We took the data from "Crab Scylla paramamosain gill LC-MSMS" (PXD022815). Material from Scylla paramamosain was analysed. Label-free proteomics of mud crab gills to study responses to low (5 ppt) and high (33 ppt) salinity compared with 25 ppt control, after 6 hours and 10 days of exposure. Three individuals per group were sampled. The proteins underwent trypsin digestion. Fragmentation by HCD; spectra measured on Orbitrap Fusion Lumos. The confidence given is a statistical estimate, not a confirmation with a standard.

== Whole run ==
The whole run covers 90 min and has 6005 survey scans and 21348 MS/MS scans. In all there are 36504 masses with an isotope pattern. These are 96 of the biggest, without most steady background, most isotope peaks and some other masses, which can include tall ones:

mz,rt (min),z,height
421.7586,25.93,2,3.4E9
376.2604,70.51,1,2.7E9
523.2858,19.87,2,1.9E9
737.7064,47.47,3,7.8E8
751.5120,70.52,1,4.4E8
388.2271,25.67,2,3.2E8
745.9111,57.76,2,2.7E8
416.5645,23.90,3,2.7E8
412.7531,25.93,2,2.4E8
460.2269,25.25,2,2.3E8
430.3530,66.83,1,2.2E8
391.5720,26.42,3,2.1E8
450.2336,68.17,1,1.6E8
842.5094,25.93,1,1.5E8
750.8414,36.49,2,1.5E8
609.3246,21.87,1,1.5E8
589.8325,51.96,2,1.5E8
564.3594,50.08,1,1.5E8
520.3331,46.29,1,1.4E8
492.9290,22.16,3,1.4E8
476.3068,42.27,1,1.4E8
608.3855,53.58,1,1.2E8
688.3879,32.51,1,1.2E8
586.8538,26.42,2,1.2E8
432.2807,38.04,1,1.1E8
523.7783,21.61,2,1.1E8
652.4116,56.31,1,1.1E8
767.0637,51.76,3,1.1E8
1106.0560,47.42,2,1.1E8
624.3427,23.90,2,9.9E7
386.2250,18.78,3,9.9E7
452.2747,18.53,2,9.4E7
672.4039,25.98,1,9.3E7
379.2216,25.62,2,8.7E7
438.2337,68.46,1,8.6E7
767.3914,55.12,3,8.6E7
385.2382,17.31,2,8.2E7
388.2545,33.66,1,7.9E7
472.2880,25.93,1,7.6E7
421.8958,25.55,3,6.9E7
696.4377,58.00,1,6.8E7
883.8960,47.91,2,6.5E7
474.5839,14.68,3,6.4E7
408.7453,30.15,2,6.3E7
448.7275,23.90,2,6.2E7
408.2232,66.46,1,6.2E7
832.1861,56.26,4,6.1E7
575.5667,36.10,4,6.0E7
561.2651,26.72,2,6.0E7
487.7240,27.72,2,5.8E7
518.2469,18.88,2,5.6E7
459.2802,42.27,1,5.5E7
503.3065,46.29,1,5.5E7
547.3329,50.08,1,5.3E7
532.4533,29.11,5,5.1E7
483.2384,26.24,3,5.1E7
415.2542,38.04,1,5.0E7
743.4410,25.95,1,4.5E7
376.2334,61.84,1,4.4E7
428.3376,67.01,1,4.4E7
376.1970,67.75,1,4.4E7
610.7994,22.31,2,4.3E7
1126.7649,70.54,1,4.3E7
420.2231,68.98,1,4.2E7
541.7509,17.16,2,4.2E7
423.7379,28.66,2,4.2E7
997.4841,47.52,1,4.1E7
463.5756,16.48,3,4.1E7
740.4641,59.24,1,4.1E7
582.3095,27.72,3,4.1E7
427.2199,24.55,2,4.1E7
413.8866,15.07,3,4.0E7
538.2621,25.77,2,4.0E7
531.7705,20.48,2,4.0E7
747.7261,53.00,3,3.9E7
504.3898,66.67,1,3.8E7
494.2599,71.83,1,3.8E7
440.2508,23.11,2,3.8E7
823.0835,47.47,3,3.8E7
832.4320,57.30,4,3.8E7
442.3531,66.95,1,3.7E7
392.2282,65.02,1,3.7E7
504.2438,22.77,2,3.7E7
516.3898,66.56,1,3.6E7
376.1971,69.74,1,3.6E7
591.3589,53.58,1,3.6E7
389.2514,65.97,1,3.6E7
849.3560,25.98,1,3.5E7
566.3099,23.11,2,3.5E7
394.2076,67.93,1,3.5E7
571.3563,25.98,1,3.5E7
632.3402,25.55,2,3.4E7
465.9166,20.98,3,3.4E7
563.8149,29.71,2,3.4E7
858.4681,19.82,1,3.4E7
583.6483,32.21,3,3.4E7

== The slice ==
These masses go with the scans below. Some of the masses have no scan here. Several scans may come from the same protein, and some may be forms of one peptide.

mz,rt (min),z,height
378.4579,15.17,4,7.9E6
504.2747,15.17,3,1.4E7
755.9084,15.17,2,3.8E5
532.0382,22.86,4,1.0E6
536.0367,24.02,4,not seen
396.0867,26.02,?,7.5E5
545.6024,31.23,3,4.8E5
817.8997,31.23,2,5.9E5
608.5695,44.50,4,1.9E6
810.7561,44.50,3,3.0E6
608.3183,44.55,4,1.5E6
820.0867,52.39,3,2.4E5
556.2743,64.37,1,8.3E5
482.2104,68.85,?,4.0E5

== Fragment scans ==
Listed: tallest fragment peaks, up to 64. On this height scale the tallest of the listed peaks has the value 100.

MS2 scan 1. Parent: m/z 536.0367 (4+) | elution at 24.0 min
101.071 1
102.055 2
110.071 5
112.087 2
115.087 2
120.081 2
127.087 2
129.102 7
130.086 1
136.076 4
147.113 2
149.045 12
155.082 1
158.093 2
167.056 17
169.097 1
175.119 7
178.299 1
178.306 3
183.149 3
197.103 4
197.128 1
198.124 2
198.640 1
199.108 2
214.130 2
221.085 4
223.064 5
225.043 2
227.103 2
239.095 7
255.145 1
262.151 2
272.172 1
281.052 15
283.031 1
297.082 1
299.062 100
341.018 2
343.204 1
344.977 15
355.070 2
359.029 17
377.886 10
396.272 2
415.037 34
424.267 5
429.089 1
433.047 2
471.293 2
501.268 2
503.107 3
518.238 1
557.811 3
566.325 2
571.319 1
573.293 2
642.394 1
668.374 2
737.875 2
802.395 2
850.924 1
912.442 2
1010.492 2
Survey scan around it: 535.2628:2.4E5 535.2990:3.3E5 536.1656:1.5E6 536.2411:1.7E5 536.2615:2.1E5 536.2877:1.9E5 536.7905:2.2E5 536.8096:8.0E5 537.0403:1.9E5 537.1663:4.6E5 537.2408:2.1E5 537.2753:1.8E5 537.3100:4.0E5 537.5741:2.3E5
Assigned peaks: y1+ +R = 175.12, y2+ +P = 272.17, y9++ = 566.33, y9+++ = 377.89, y15+++ = 573.29, b2+ +GR = 214.13, b4+ +PL = 424.27, b10+ = 1010.49, y1-NH3+ = 158.09, y2-NH3+ = 255.15, y4-H2O+ = 518.24, y8-NH3++ = 501.27, y9-NH3++ = 557.81, y13-NH3++ = 737.88, y14-NH3++ = 802.40, y15-NH3++ = 850.92, b2-NH3+ = 197.10, a4+ = 396.27, immonium E = 102.06, immonium R-NH3 = 112.09
Likeliest peptide: GRPLPEGSTDIRGRLTM[Dioxidation]PR [35%]
Source protein: Basement membrane-specific heparan sulfate proteoglycan core protein-like (O3P69_003489, A0AAW0UHW4), if the peptide is right

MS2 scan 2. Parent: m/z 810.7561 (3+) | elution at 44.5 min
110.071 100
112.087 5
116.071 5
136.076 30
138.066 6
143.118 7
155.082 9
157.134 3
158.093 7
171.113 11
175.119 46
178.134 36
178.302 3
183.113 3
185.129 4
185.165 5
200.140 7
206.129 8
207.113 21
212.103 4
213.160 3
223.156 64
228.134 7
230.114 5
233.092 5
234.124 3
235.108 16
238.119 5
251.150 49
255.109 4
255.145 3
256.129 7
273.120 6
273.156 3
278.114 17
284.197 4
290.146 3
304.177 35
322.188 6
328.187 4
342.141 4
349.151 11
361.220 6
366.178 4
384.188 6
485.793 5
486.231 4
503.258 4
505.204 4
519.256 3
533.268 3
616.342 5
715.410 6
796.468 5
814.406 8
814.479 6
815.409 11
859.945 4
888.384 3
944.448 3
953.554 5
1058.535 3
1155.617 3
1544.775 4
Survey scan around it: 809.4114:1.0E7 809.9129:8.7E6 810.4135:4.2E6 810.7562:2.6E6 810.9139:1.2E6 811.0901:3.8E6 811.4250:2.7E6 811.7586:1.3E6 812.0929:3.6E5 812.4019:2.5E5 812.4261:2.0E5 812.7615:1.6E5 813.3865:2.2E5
Assigned peaks: y1+ +R = 175.12, y2+ +D = 290.15, y4+ +NV = 503.26, y5+ +L = 616.34, y6+ +V = 715.41, y7+ +V = 814.48, y8++ +R = 485.79, y15++ = 859.95, b2+ +HL = 251.15, b3+ +A = 322.19, y1-NH3+ = 158.09, y2-NH3+ = 273.12, y4-NH3+ = 486.23, y7-H2O+ = 796.47, y8-NH3+ = 953.55, y10-NH3+ = 1155.62, b3-H2O+ = 304.18, b4-H2O++ = 234.12, a2+ = 223.16, internal-PG = 155.08, internal-LA-CO = 157.13, internal-LA = 185.13, internal-VL-CO = 185.17, internal-NL-CO = 200.14, internal-AY-CO = 207.11, internal-TQ-H2O = 212.10, internal-VL = 213.16, internal-NL = 228.13, internal-TQ = 230.11, internal-AY = 235.11, internal-PGT-H2O = 238.12, internal-PGT = 256.13, internal-YN = 278.11, internal-AYN = 349.15, internal-PGTQ = 384.19, immonium H = 110.07, immonium R-NH3 = 112.09, immonium Y = 136.08
Likeliest peptide: HLAYNLPGTQYSDRVVLNVDR [99%]
Source protein: Basement membrane-specific heparan sulfate proteoglycan core protein-like (O3P69_003489, A0AAW0UHW4)

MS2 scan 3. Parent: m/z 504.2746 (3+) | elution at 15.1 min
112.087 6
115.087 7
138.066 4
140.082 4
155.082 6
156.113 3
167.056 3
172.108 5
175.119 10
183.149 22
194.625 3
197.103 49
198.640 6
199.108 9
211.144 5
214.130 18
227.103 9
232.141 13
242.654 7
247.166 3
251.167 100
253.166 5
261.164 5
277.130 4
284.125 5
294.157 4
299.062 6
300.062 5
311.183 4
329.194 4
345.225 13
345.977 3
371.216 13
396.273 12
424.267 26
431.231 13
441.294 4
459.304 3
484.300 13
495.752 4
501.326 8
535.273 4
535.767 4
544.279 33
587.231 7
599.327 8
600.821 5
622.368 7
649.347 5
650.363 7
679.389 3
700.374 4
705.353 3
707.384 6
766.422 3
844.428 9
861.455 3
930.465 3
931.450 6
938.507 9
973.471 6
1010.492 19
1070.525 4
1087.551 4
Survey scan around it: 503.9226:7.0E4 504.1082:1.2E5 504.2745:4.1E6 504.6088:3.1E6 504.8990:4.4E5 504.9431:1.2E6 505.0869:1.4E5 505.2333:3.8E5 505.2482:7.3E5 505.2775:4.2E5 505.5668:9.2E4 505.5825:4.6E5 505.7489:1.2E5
Assigned peaks: y1+ +R = 175.12, y2+ +G = 232.14, y3++ +R = 194.63, y4+ +I = 501.33, y4++ = 251.17, y8+ = 861.46, y8++ = 431.23, y9++ +E = 495.75, y10+ +P = 1087.55, y10++ = 544.28, y11++ +L = 600.82, y12++ +P = 649.35, b2+ +GR = 214.13, b3+ +P = 311.18, b4+ +L = 424.27, b5++ +P = 261.16, b6+ +E = 650.36, b7+ +G = 707.38, b10+ +STD = 1010.49, y3-NH3+ = 371.22, y4-NH3+ = 484.30, y4-NH3++ = 242.65, y5-NH3+ = 599.33, y6-NH3+ = 700.37, y8-NH3+ = 844.43, y9-NH3+ = 973.47, y10-NH3+ = 1070.53, y10-H2O++ = 535.27, y10-NH3++ = 535.77, b2-NH3+ = 197.10, b3-NH3+ = 294.16, a4+ = 396.27, a6+ = 622.37, a7+ = 679.39, internal-PL-CO = 183.15, internal-PE-CO = 199.11, internal-PL = 211.14, internal-PE = 227.10, internal-PEG = 284.13, internal-PEGSTD = 587.23, immonium R-NH3 = 112.09
Likeliest peptide: GRPLPEGSTDIRGR [99%]
Source protein: Basement membrane-specific heparan sulfate proteoglycan core protein-like (O3P69_003489, A0AAW0UHW4)

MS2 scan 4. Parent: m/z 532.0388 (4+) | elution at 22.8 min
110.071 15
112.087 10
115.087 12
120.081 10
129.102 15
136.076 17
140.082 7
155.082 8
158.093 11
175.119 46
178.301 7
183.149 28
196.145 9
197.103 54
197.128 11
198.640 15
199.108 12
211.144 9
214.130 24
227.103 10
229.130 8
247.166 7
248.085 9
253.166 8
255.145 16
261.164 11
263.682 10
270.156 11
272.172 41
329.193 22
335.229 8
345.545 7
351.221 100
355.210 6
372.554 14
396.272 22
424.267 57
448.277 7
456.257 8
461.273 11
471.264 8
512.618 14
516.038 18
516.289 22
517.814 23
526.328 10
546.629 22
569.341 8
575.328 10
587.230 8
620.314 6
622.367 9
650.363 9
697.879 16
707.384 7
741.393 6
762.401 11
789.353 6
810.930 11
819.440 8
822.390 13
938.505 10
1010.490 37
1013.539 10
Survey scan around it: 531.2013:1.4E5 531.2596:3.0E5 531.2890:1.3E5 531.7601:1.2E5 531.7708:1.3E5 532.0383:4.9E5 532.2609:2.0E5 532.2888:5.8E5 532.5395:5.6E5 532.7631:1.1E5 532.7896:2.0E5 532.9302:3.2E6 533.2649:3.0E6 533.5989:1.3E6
Relative to scan 3, the neutral mass is about 614.32 Da heavier. Recurring here: scan 3's b2+, b4+, b5++, b6+, b7+, b10+ and y1+.
Assigned peaks: y1+ +R = 175.12, y2+ +P = 272.17, y9+++ = 372.55, b2+ +GR = 214.13, b4+ +PL = 424.27, b5++ +P = 261.16, b6+ +E = 650.36, b7+ +G = 707.38, b10+ +STD = 1010.49, y1-NH3+ = 158.09, y2-NH3+ = 255.15, y3-CH4SO+ = 355.21, y4-CH4SO+ = 456.26, y5-CH4SO+ = 569.34, b2-NH3+ = 197.10, a4+ = 396.27, a6+ = 622.37, precursor-CH4SO++++ = 516.04, internal-PEGSTD = 587.23, immonium R-NH3 = 112.09, precursor-CH4SO++++ isotope = 516.29
Likeliest peptide: GRPLPEGSTDIRGRLTM[Oxidation]PR [90%]
Source protein: Basement membrane-specific heparan sulfate proteoglycan core protein-like (O3P69_003489, A0AAW0UHW4)

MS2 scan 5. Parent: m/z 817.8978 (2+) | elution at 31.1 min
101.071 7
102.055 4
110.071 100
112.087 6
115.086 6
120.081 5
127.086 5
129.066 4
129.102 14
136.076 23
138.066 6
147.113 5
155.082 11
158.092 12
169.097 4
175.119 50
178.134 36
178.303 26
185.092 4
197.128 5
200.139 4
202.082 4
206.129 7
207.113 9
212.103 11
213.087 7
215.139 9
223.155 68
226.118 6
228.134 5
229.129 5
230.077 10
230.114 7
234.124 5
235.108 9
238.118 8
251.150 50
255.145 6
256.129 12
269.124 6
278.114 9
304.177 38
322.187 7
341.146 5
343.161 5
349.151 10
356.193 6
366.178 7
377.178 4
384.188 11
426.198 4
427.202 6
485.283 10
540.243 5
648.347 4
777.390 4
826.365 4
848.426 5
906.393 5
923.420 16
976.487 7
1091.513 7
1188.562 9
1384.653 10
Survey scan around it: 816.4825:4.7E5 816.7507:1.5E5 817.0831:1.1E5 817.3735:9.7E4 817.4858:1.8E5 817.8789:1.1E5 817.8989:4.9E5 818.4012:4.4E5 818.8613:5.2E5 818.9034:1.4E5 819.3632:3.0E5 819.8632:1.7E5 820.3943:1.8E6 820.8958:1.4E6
Compared with scan 2, this peptide measures about 795.47 Da lighter. Shared peaks include scan 2's b2+, b3+ and y1+.
Assigned peaks: y1+ +R = 175.12, y3+ +SD = 377.18, y4+ +Y = 540.24, y7+ +GTQ = 826.37, y8+ +P = 923.42, y12+ = 1384.65, b2+ +HL = 251.15, b3+ +A = 322.19, y1-NH3+ = 158.09, y8-NH3+ = 906.39, b3-H2O+ = 304.18, a2+ = 223.16, internal-PG-CO = 127.09, internal-PG = 155.08, internal-NL-CO = 200.14, internal-AY-CO = 207.11, internal-TQ-H2O = 212.10, internal-NL = 228.13, internal-TQ = 230.11, internal-AY = 235.11, internal-PGT-H2O = 238.12, internal-PGT = 256.13, internal-YN = 278.11, internal-AYN = 349.15, internal-PGTQ = 384.19, immonium Q = 101.07, immonium H = 110.07, immonium R-NH3 = 112.09, immonium Y = 136.08
Likeliest peptide: HLAYNLPGTQYSDR [99%]
Source protein: Basement membrane-specific heparan sulfate proteoglycan core protein-like (O3P69_003489, A0AAW0UHW4)

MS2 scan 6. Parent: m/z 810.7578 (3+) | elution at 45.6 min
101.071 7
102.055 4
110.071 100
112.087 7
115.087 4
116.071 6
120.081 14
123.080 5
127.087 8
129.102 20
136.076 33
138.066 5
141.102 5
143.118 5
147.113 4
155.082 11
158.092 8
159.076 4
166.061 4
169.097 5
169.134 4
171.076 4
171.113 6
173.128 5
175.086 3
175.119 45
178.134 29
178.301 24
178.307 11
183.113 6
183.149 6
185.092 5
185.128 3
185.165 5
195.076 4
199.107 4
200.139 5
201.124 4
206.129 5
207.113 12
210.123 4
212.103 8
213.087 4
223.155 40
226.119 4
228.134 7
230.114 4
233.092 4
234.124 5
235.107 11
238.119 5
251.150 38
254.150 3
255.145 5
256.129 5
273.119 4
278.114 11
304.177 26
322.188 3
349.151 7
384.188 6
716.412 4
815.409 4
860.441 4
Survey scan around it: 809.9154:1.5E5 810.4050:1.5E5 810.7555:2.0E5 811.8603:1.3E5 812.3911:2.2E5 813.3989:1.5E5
The same precursor as scan 2. The peaks in common include that scan's b2+, b3+ and y1+.
Assigned peaks: y1+ +R = 175.12, b2+ +HL = 251.15, b3+ +A = 322.19, y1-NH3+ = 158.09, y2-NH3+ = 273.12, b3-H2O+ = 304.18, b4-H2O++ = 234.12, a2+ = 223.16, internal-PG-CO = 127.09, internal-PG = 155.08, internal-GT = 159.08, internal-LA = 185.13, internal-NL-CO = 200.14, internal-AY-CO = 207.11, internal-TQ-H2O = 212.10, internal-NL = 228.13, internal-TQ = 230.11, internal-AY = 235.11, internal-PGT-H2O = 238.12, internal-PGT = 256.13, internal-YN = 278.11, internal-AYN = 349.15, internal-PGTQ = 384.19, immonium Q = 101.07, immonium H = 110.07, immonium R-NH3 = 112.09, immonium Y = 136.08
Likeliest peptide: HLAYNLPGTQYSDRVVLNVDR [60%]
Source protein: Basement membrane-specific heparan sulfate proteoglycan core protein-like (O3P69_003489, A0AAW0UHW4), if the peptide is right

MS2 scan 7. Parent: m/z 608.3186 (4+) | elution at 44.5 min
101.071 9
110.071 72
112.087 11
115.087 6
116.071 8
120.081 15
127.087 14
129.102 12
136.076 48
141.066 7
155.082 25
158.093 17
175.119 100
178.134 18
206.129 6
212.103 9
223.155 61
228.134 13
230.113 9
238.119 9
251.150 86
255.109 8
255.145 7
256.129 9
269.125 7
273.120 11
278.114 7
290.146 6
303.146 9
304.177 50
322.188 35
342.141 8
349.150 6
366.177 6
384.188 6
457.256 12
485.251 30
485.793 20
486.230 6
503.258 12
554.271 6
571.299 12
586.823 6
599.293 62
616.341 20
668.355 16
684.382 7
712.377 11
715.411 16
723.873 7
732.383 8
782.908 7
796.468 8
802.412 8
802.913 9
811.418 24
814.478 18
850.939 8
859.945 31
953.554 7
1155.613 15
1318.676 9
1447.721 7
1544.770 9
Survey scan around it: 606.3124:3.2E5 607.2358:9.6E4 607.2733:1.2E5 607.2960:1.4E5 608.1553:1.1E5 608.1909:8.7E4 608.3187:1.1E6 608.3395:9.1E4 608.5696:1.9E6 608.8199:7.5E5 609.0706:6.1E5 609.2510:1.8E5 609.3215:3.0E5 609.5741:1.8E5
Same neutral mass as scan 2, in a different charge state and at about the same time. Shared peaks include that scan's y1+, y2+, y4+, y5+, y6+, y7+, y8++ and y15++.
Assigned peaks: y1+ +R = 175.12, y2+ +D = 290.15, y4+ +NV = 503.26, y5+ +L = 616.34, y6+ +V = 715.41, y7+ +V = 814.48, y8++ +R = 485.79, y10++ +SD = 586.82, y11++ +Y = 668.36, y12++ +Q = 732.38, y13++ +T = 782.91, y14++ +G = 811.42, y15++ +P = 859.95, b2+ +HL = 251.15, b3+ +A = 322.19, b4+ +Y = 485.25, b5+ +N = 599.29, b6+ +L = 712.38, y1-NH3+ = 158.09, y2-NH3+ = 273.12, y4-NH3+ = 486.23, y7-H2O+ = 796.47, y8-NH3+ = 953.55, y10-NH3+ = 1155.61, y11-NH3+ = 1318.68, y12-NH3++ = 723.87, y14-H2O++ = 802.41, y14-NH3++ = 802.91, y15-H2O++ = 850.94, b3-H2O+ = 304.18, a2+ = 223.16, a4+ = 457.26, a5+ = 571.30, a6+ = 684.38, internal-PG-CO = 127.09, internal-PG = 155.08, internal-TQ-H2O = 212.10, internal-NL = 228.13, internal-TQ = 230.11, internal-PGT-H2O = 238.12, internal-PGT = 256.13, internal-YN = 278.11, internal-AYN = 349.15, internal-PGTQ = 384.19, immonium Q = 101.07, immonium H = 110.07, immonium R-NH3 = 112.09, immonium Y = 136.08
Likeliest peptide: HLAYNLPGTQYSDRVVLNVDR [99%]
Source protein: Basement membrane-specific heparan sulfate proteoglycan core protein-like (O3P69_003489, A0AAW0UHW4)

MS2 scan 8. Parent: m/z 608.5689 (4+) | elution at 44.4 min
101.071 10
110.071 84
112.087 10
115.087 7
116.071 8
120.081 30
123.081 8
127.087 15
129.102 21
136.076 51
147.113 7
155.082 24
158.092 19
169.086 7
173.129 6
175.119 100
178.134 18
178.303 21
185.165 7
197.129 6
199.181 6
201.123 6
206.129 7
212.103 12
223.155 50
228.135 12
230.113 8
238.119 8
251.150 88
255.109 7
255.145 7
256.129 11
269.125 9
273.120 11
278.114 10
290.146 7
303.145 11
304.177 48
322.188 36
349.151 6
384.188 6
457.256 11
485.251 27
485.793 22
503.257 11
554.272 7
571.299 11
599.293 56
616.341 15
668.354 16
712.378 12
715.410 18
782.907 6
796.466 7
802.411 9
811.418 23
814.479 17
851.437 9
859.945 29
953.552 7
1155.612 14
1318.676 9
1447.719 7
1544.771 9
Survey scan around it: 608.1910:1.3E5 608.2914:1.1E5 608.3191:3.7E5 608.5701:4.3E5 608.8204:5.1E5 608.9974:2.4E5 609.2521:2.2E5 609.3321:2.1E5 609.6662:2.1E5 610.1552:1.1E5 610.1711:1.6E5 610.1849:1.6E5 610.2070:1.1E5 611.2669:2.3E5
Assigned peaks: y1+ +R = 175.12, y2+ +D = 290.15, y4+ +NV = 503.26, y5+ +L = 616.34, y6+ +V = 715.41, y7+ +V = 814.48, y8++ +R = 485.79, y11++ +YSD = 668.35, y13++ +TQ = 782.91, y14++ +G = 811.42, y15++ +P = 859.95, b2+ +HL = 251.15, b3+ +A = 322.19, b4+ +Y = 485.25, b5+ +N = 599.29, b6+ +L = 712.38, y1-NH3+ = 158.09, y2-NH3+ = 273.12, y7-H2O+ = 796.47, y8-NH3+ = 953.55, y10-NH3+ = 1155.61, y11-NH3+ = 1318.68, y14-H2O++ = 802.41, y15-NH3++ = 851.44, b3-H2O+ = 304.18, a2+ = 223.16, a4+ = 457.26, a5+ = 571.30, internal-PG-CO = 127.09, internal-PG = 155.08, internal-TQ-H2O = 212.10, internal-NL = 228.14, internal-TQ = 230.11, internal-PGT-H2O = 238.12, internal-PGT = 256.13, internal-YN = 278.11, internal-AYN = 349.15, internal-PGTQ = 384.19, immonium Q = 101.07, immonium H = 110.07, immonium R-NH3 = 112.09, immonium Y = 136.08
Likeliest peptide: HLAYNLPGTQYSDRVVLNVDR at M+1 [99%]
Source protein: Basement membrane-specific heparan sulfate proteoglycan core protein-like (O3P69_003489, A0AAW0UHW4)

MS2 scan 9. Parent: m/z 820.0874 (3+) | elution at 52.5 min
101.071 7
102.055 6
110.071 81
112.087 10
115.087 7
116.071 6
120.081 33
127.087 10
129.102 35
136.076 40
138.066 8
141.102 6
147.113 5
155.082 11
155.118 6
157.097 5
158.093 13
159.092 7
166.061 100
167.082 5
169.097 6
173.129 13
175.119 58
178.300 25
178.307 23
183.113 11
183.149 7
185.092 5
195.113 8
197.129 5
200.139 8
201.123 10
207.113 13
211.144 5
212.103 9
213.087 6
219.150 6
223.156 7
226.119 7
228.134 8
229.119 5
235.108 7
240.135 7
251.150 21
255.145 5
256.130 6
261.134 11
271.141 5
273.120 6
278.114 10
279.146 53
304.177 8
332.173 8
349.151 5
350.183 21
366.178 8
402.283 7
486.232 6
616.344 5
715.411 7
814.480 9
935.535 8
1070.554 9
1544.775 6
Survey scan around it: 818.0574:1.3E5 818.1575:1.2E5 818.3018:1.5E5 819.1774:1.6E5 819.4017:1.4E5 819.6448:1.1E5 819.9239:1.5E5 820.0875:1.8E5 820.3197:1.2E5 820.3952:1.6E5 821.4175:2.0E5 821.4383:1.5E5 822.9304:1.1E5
Assigned peaks: y1+ +R = 175.12, y3++ +VD = 195.11, y5+ +LN = 616.34, y6+ +V = 715.41, y7+ +V = 814.48, b1+ +[Formyl]-H = 166.06, b2+ +L = 279.15, b3+ +A = 350.18, y1-NH3+ = 158.09, y2-NH3+ = 273.12, y4-NH3+ = 486.23, b2-H2O+ = 261.13, b3-H2O+ = 332.17, a1+ = 138.07, a2+ = 251.15, internal-PG-CO = 127.09, internal-PG = 155.08, internal-LP-CO = 183.15, internal-NL-CO = 200.14, internal-AY-CO = 207.11, internal-LP = 211.14, internal-NL = 228.13, internal-AY = 235.11, internal-PGT = 256.13, internal-YN = 278.11, internal-AYN = 349.15, immonium Q = 101.07, immonium H = 110.07, immonium R-NH3 = 112.09, immonium Y = 136.08
Likeliest peptide: [Formyl]-HLAYNLPGTQYSDRVVLNVDR [40%]
Source protein: Basement membrane-specific heparan sulfate proteoglycan core protein-like (O3P69_003489, A0AAW0UHW4), if the peptide is right

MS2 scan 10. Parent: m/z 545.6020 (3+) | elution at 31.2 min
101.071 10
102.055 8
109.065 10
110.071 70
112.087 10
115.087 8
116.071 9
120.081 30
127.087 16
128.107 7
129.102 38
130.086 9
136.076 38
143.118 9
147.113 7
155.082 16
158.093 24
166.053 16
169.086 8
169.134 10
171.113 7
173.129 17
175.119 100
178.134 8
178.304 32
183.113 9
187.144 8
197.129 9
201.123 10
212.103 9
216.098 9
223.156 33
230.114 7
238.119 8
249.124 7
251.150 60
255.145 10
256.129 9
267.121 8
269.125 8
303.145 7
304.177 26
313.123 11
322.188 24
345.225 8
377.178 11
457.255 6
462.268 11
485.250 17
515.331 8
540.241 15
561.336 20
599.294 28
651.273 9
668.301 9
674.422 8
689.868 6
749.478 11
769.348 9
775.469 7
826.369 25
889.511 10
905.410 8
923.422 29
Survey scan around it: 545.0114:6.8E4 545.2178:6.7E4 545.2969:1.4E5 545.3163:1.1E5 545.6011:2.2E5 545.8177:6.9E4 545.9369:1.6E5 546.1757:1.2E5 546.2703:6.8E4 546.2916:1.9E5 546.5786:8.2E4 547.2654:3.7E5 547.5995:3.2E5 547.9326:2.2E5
The same neutral mass as scan 5, in a different charge state and at about the same time. The peaks in common include that scan's b2+, b3+, y1+, y3+, y4+, y7+ and y8+.
Assigned peaks: y1+ +R = 175.12, y3+ +SD = 377.18, y4+ +Y = 540.24, y5+ +Q = 668.30, y6+ +T = 769.35, y7+ +G = 826.37, y8+ +P = 923.42, b2+ +HL = 251.15, b3+ +A = 322.19, b4+ +Y = 485.25, b5+ +N = 599.29, y1-NH3+ = 158.09, y5-NH3+ = 651.27, y8-H2O+ = 905.41, b3-H2O+ = 304.18, a2+ = 223.16, a4+ = 457.26, internal-PG-CO = 127.09, internal-PG = 155.08, internal-TQ-H2O = 212.10, internal-TQ = 230.11, internal-PGT-H2O = 238.12, internal-PGT = 256.13, immonium Q = 101.07, immonium H = 110.07, immonium R-NH3 = 112.09, immonium Y = 136.08
Likeliest peptide: HLAYNLPGTQYSDR [99%]
Source protein: Basement membrane-specific heparan sulfate proteoglycan core protein-like (O3P69_003489, A0AAW0UHW4)

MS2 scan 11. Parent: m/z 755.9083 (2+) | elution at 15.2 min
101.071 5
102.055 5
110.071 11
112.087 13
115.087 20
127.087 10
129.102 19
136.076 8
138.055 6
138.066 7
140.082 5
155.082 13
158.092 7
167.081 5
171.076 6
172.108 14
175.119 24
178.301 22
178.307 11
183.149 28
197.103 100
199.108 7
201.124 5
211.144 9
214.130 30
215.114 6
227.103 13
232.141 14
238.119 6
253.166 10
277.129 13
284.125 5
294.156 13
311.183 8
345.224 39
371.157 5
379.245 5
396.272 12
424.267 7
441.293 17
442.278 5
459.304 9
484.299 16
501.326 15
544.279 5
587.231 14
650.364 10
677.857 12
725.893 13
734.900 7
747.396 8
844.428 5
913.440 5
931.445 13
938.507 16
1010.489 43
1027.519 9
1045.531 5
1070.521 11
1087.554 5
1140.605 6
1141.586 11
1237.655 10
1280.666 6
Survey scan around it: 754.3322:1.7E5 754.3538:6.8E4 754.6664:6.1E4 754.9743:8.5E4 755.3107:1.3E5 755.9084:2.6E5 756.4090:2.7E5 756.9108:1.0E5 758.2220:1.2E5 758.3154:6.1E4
Same neutral mass as scan 3, at another charge and at about the same time. Shared peaks include that scan's b4+, b6+, b10+, y1+, y2+, y4+, y10+ and y10++.
Assigned peaks: y1+ +R = 175.12, y2+ +G = 232.14, y4+ +IR = 501.33, y10+ = 1087.55, y10++ = 544.28, b2+ +GR = 214.13, b3+ +P = 311.18, b4+ +L = 424.27, b6+ +PE = 650.36, b10+ = 1010.49, y1-NH3+ = 158.09, y2-NH3+ = 215.11, y4-NH3+ = 484.30, y8-NH3+ = 844.43, y10-NH3+ = 1070.52, y12-NH3+ = 1280.67, b2-NH3+ = 197.10, b3-NH3+ = 294.16, a4+ = 396.27, precursor-NH3++ = 747.40, internal-PL-CO = 183.15, internal-PE-CO = 199.11, internal-PL = 211.14, internal-PE = 227.10, internal-PEG = 284.13, internal-PEGS = 371.16, internal-PEGSTD = 587.23, immonium E = 102.06, immonium R-NH3 = 112.09
Likeliest peptide: GRPLPEGSTDIRGR [99%]
Source protein: Basement membrane-specific heparan sulfate proteoglycan core protein-like (O3P69_003489, A0AAW0UHW4)

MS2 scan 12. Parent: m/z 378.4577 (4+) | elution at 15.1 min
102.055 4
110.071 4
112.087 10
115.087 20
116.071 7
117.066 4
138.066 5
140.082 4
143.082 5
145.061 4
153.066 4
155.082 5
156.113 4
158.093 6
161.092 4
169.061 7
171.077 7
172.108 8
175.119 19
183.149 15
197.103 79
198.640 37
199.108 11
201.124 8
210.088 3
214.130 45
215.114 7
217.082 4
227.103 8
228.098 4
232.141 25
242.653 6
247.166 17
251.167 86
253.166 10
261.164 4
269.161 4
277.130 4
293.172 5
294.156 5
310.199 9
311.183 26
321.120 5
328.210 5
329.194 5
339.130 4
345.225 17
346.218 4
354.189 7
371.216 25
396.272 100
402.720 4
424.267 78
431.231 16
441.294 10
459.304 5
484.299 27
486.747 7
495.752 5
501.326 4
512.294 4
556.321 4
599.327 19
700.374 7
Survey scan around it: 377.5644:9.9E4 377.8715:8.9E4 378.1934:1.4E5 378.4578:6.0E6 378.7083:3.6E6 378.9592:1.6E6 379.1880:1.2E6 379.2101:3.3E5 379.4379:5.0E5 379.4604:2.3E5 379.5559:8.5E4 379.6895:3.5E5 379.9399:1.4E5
Same neutral mass as scan 3, at another charge and at about the same time. Shared peaks include scan 3's b4+, b5++, y1+, y2+, y4+, y4++, y8++ and y9++.
Assigned peaks: y1+ +R = 175.12, y2+ +G = 232.14, y4+ +IR = 501.33, y4++ = 251.17, y7++ +STD = 402.72, y8++ +G = 431.23, y9++ +E = 495.75, b2+ +GR = 214.13, b3+ +P = 311.18, b4+ +L = 424.27, b5++ +P = 261.16, y1-NH3+ = 158.09, y2-NH3+ = 215.11, y3-NH3+ = 371.22, y4-NH3+ = 484.30, y4-NH3++ = 242.65, y5-NH3+ = 599.33, y6-NH3+ = 700.37, y9-H2O++ = 486.75, b2-NH3+ = 197.10, b3-H2O+ = 293.17, b3-NH3+ = 294.16, a4+ = 396.27, internal-GS-CO = 117.07, internal-GS = 145.06, internal-PE-CO = 199.11, internal-TD = 217.08, internal-PE = 227.10, immonium E = 102.06, immonium R-NH3 = 112.09
Likeliest peptide: GRPLPEGSTDIRGR [99%]
Source protein: Basement membrane-specific heparan sulfate proteoglycan core protein-like (O3P69_003489, A0AAW0UHW4)

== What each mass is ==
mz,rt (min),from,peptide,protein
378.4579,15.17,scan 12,GRPLPEGSTDIRGR,Basement membrane-specific heparan sulfate proteoglycan core protein-like (A0AAW0UHW4)
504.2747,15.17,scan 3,GRPLPEGSTDIRGR,Basement membrane-specific heparan sulfate proteoglycan core protein-like (A0AAW0UHW4)
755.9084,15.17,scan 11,GRPLPEGSTDIRGR,Basement membrane-specific heparan sulfate proteoglycan core protein-like (A0AAW0UHW4)
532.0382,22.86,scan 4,GRPLPEGSTDIRGRLTM[Oxidation]PR,Basement membrane-specific heparan sulfate proteoglycan core protein-like (A0AAW0UHW4)
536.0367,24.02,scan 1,GRPLPEGSTDIRGRLTM[Dioxidation]PR (only a guess),"Basement membrane-specific heparan sulfate proteoglycan core protein-like (A0AAW0UHW4), if the peptide is right"
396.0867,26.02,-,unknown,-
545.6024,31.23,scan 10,HLAYNLPGTQYSDR,Basement membrane-specific heparan sulfate proteoglycan core protein-like (A0AAW0UHW4)
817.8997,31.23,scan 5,HLAYNLPGTQYSDR,Basement membrane-specific heparan sulfate proteoglycan core protein-like (A0AAW0UHW4)
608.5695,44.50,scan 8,HLAYNLPGTQYSDRVVLNVDR at M+1,Basement membrane-specific heparan sulfate proteoglycan core protein-like (A0AAW0UHW4)
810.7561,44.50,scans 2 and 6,HLAYNLPGTQYSDRVVLNVDR,Basement membrane-specific heparan sulfate proteoglycan core protein-like (A0AAW0UHW4)
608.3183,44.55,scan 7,HLAYNLPGTQYSDRVVLNVDR,Basement membrane-specific heparan sulfate proteoglycan core protein-like (A0AAW0UHW4)
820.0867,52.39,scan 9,[Formyl]-HLAYNLPGTQYSDRVVLNVDR (only a guess),"Basement membrane-specific heparan sulfate proteoglycan core protein-like (A0AAW0UHW4), if the peptide is right"
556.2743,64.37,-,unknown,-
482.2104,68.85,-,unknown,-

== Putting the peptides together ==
- Scans 2, 3, 4, 5, 7, 8, 10, 11 and 12: 4 peptides of Basement membrane-specific heparan sulfate proteoglycan core protein-like (O3P69_003489, A0AAW0UHW4). These scans cover residues 1676-1694 and 2139-2159 of its 2412 residues. Scans 1, 6 and 9 may belong here too.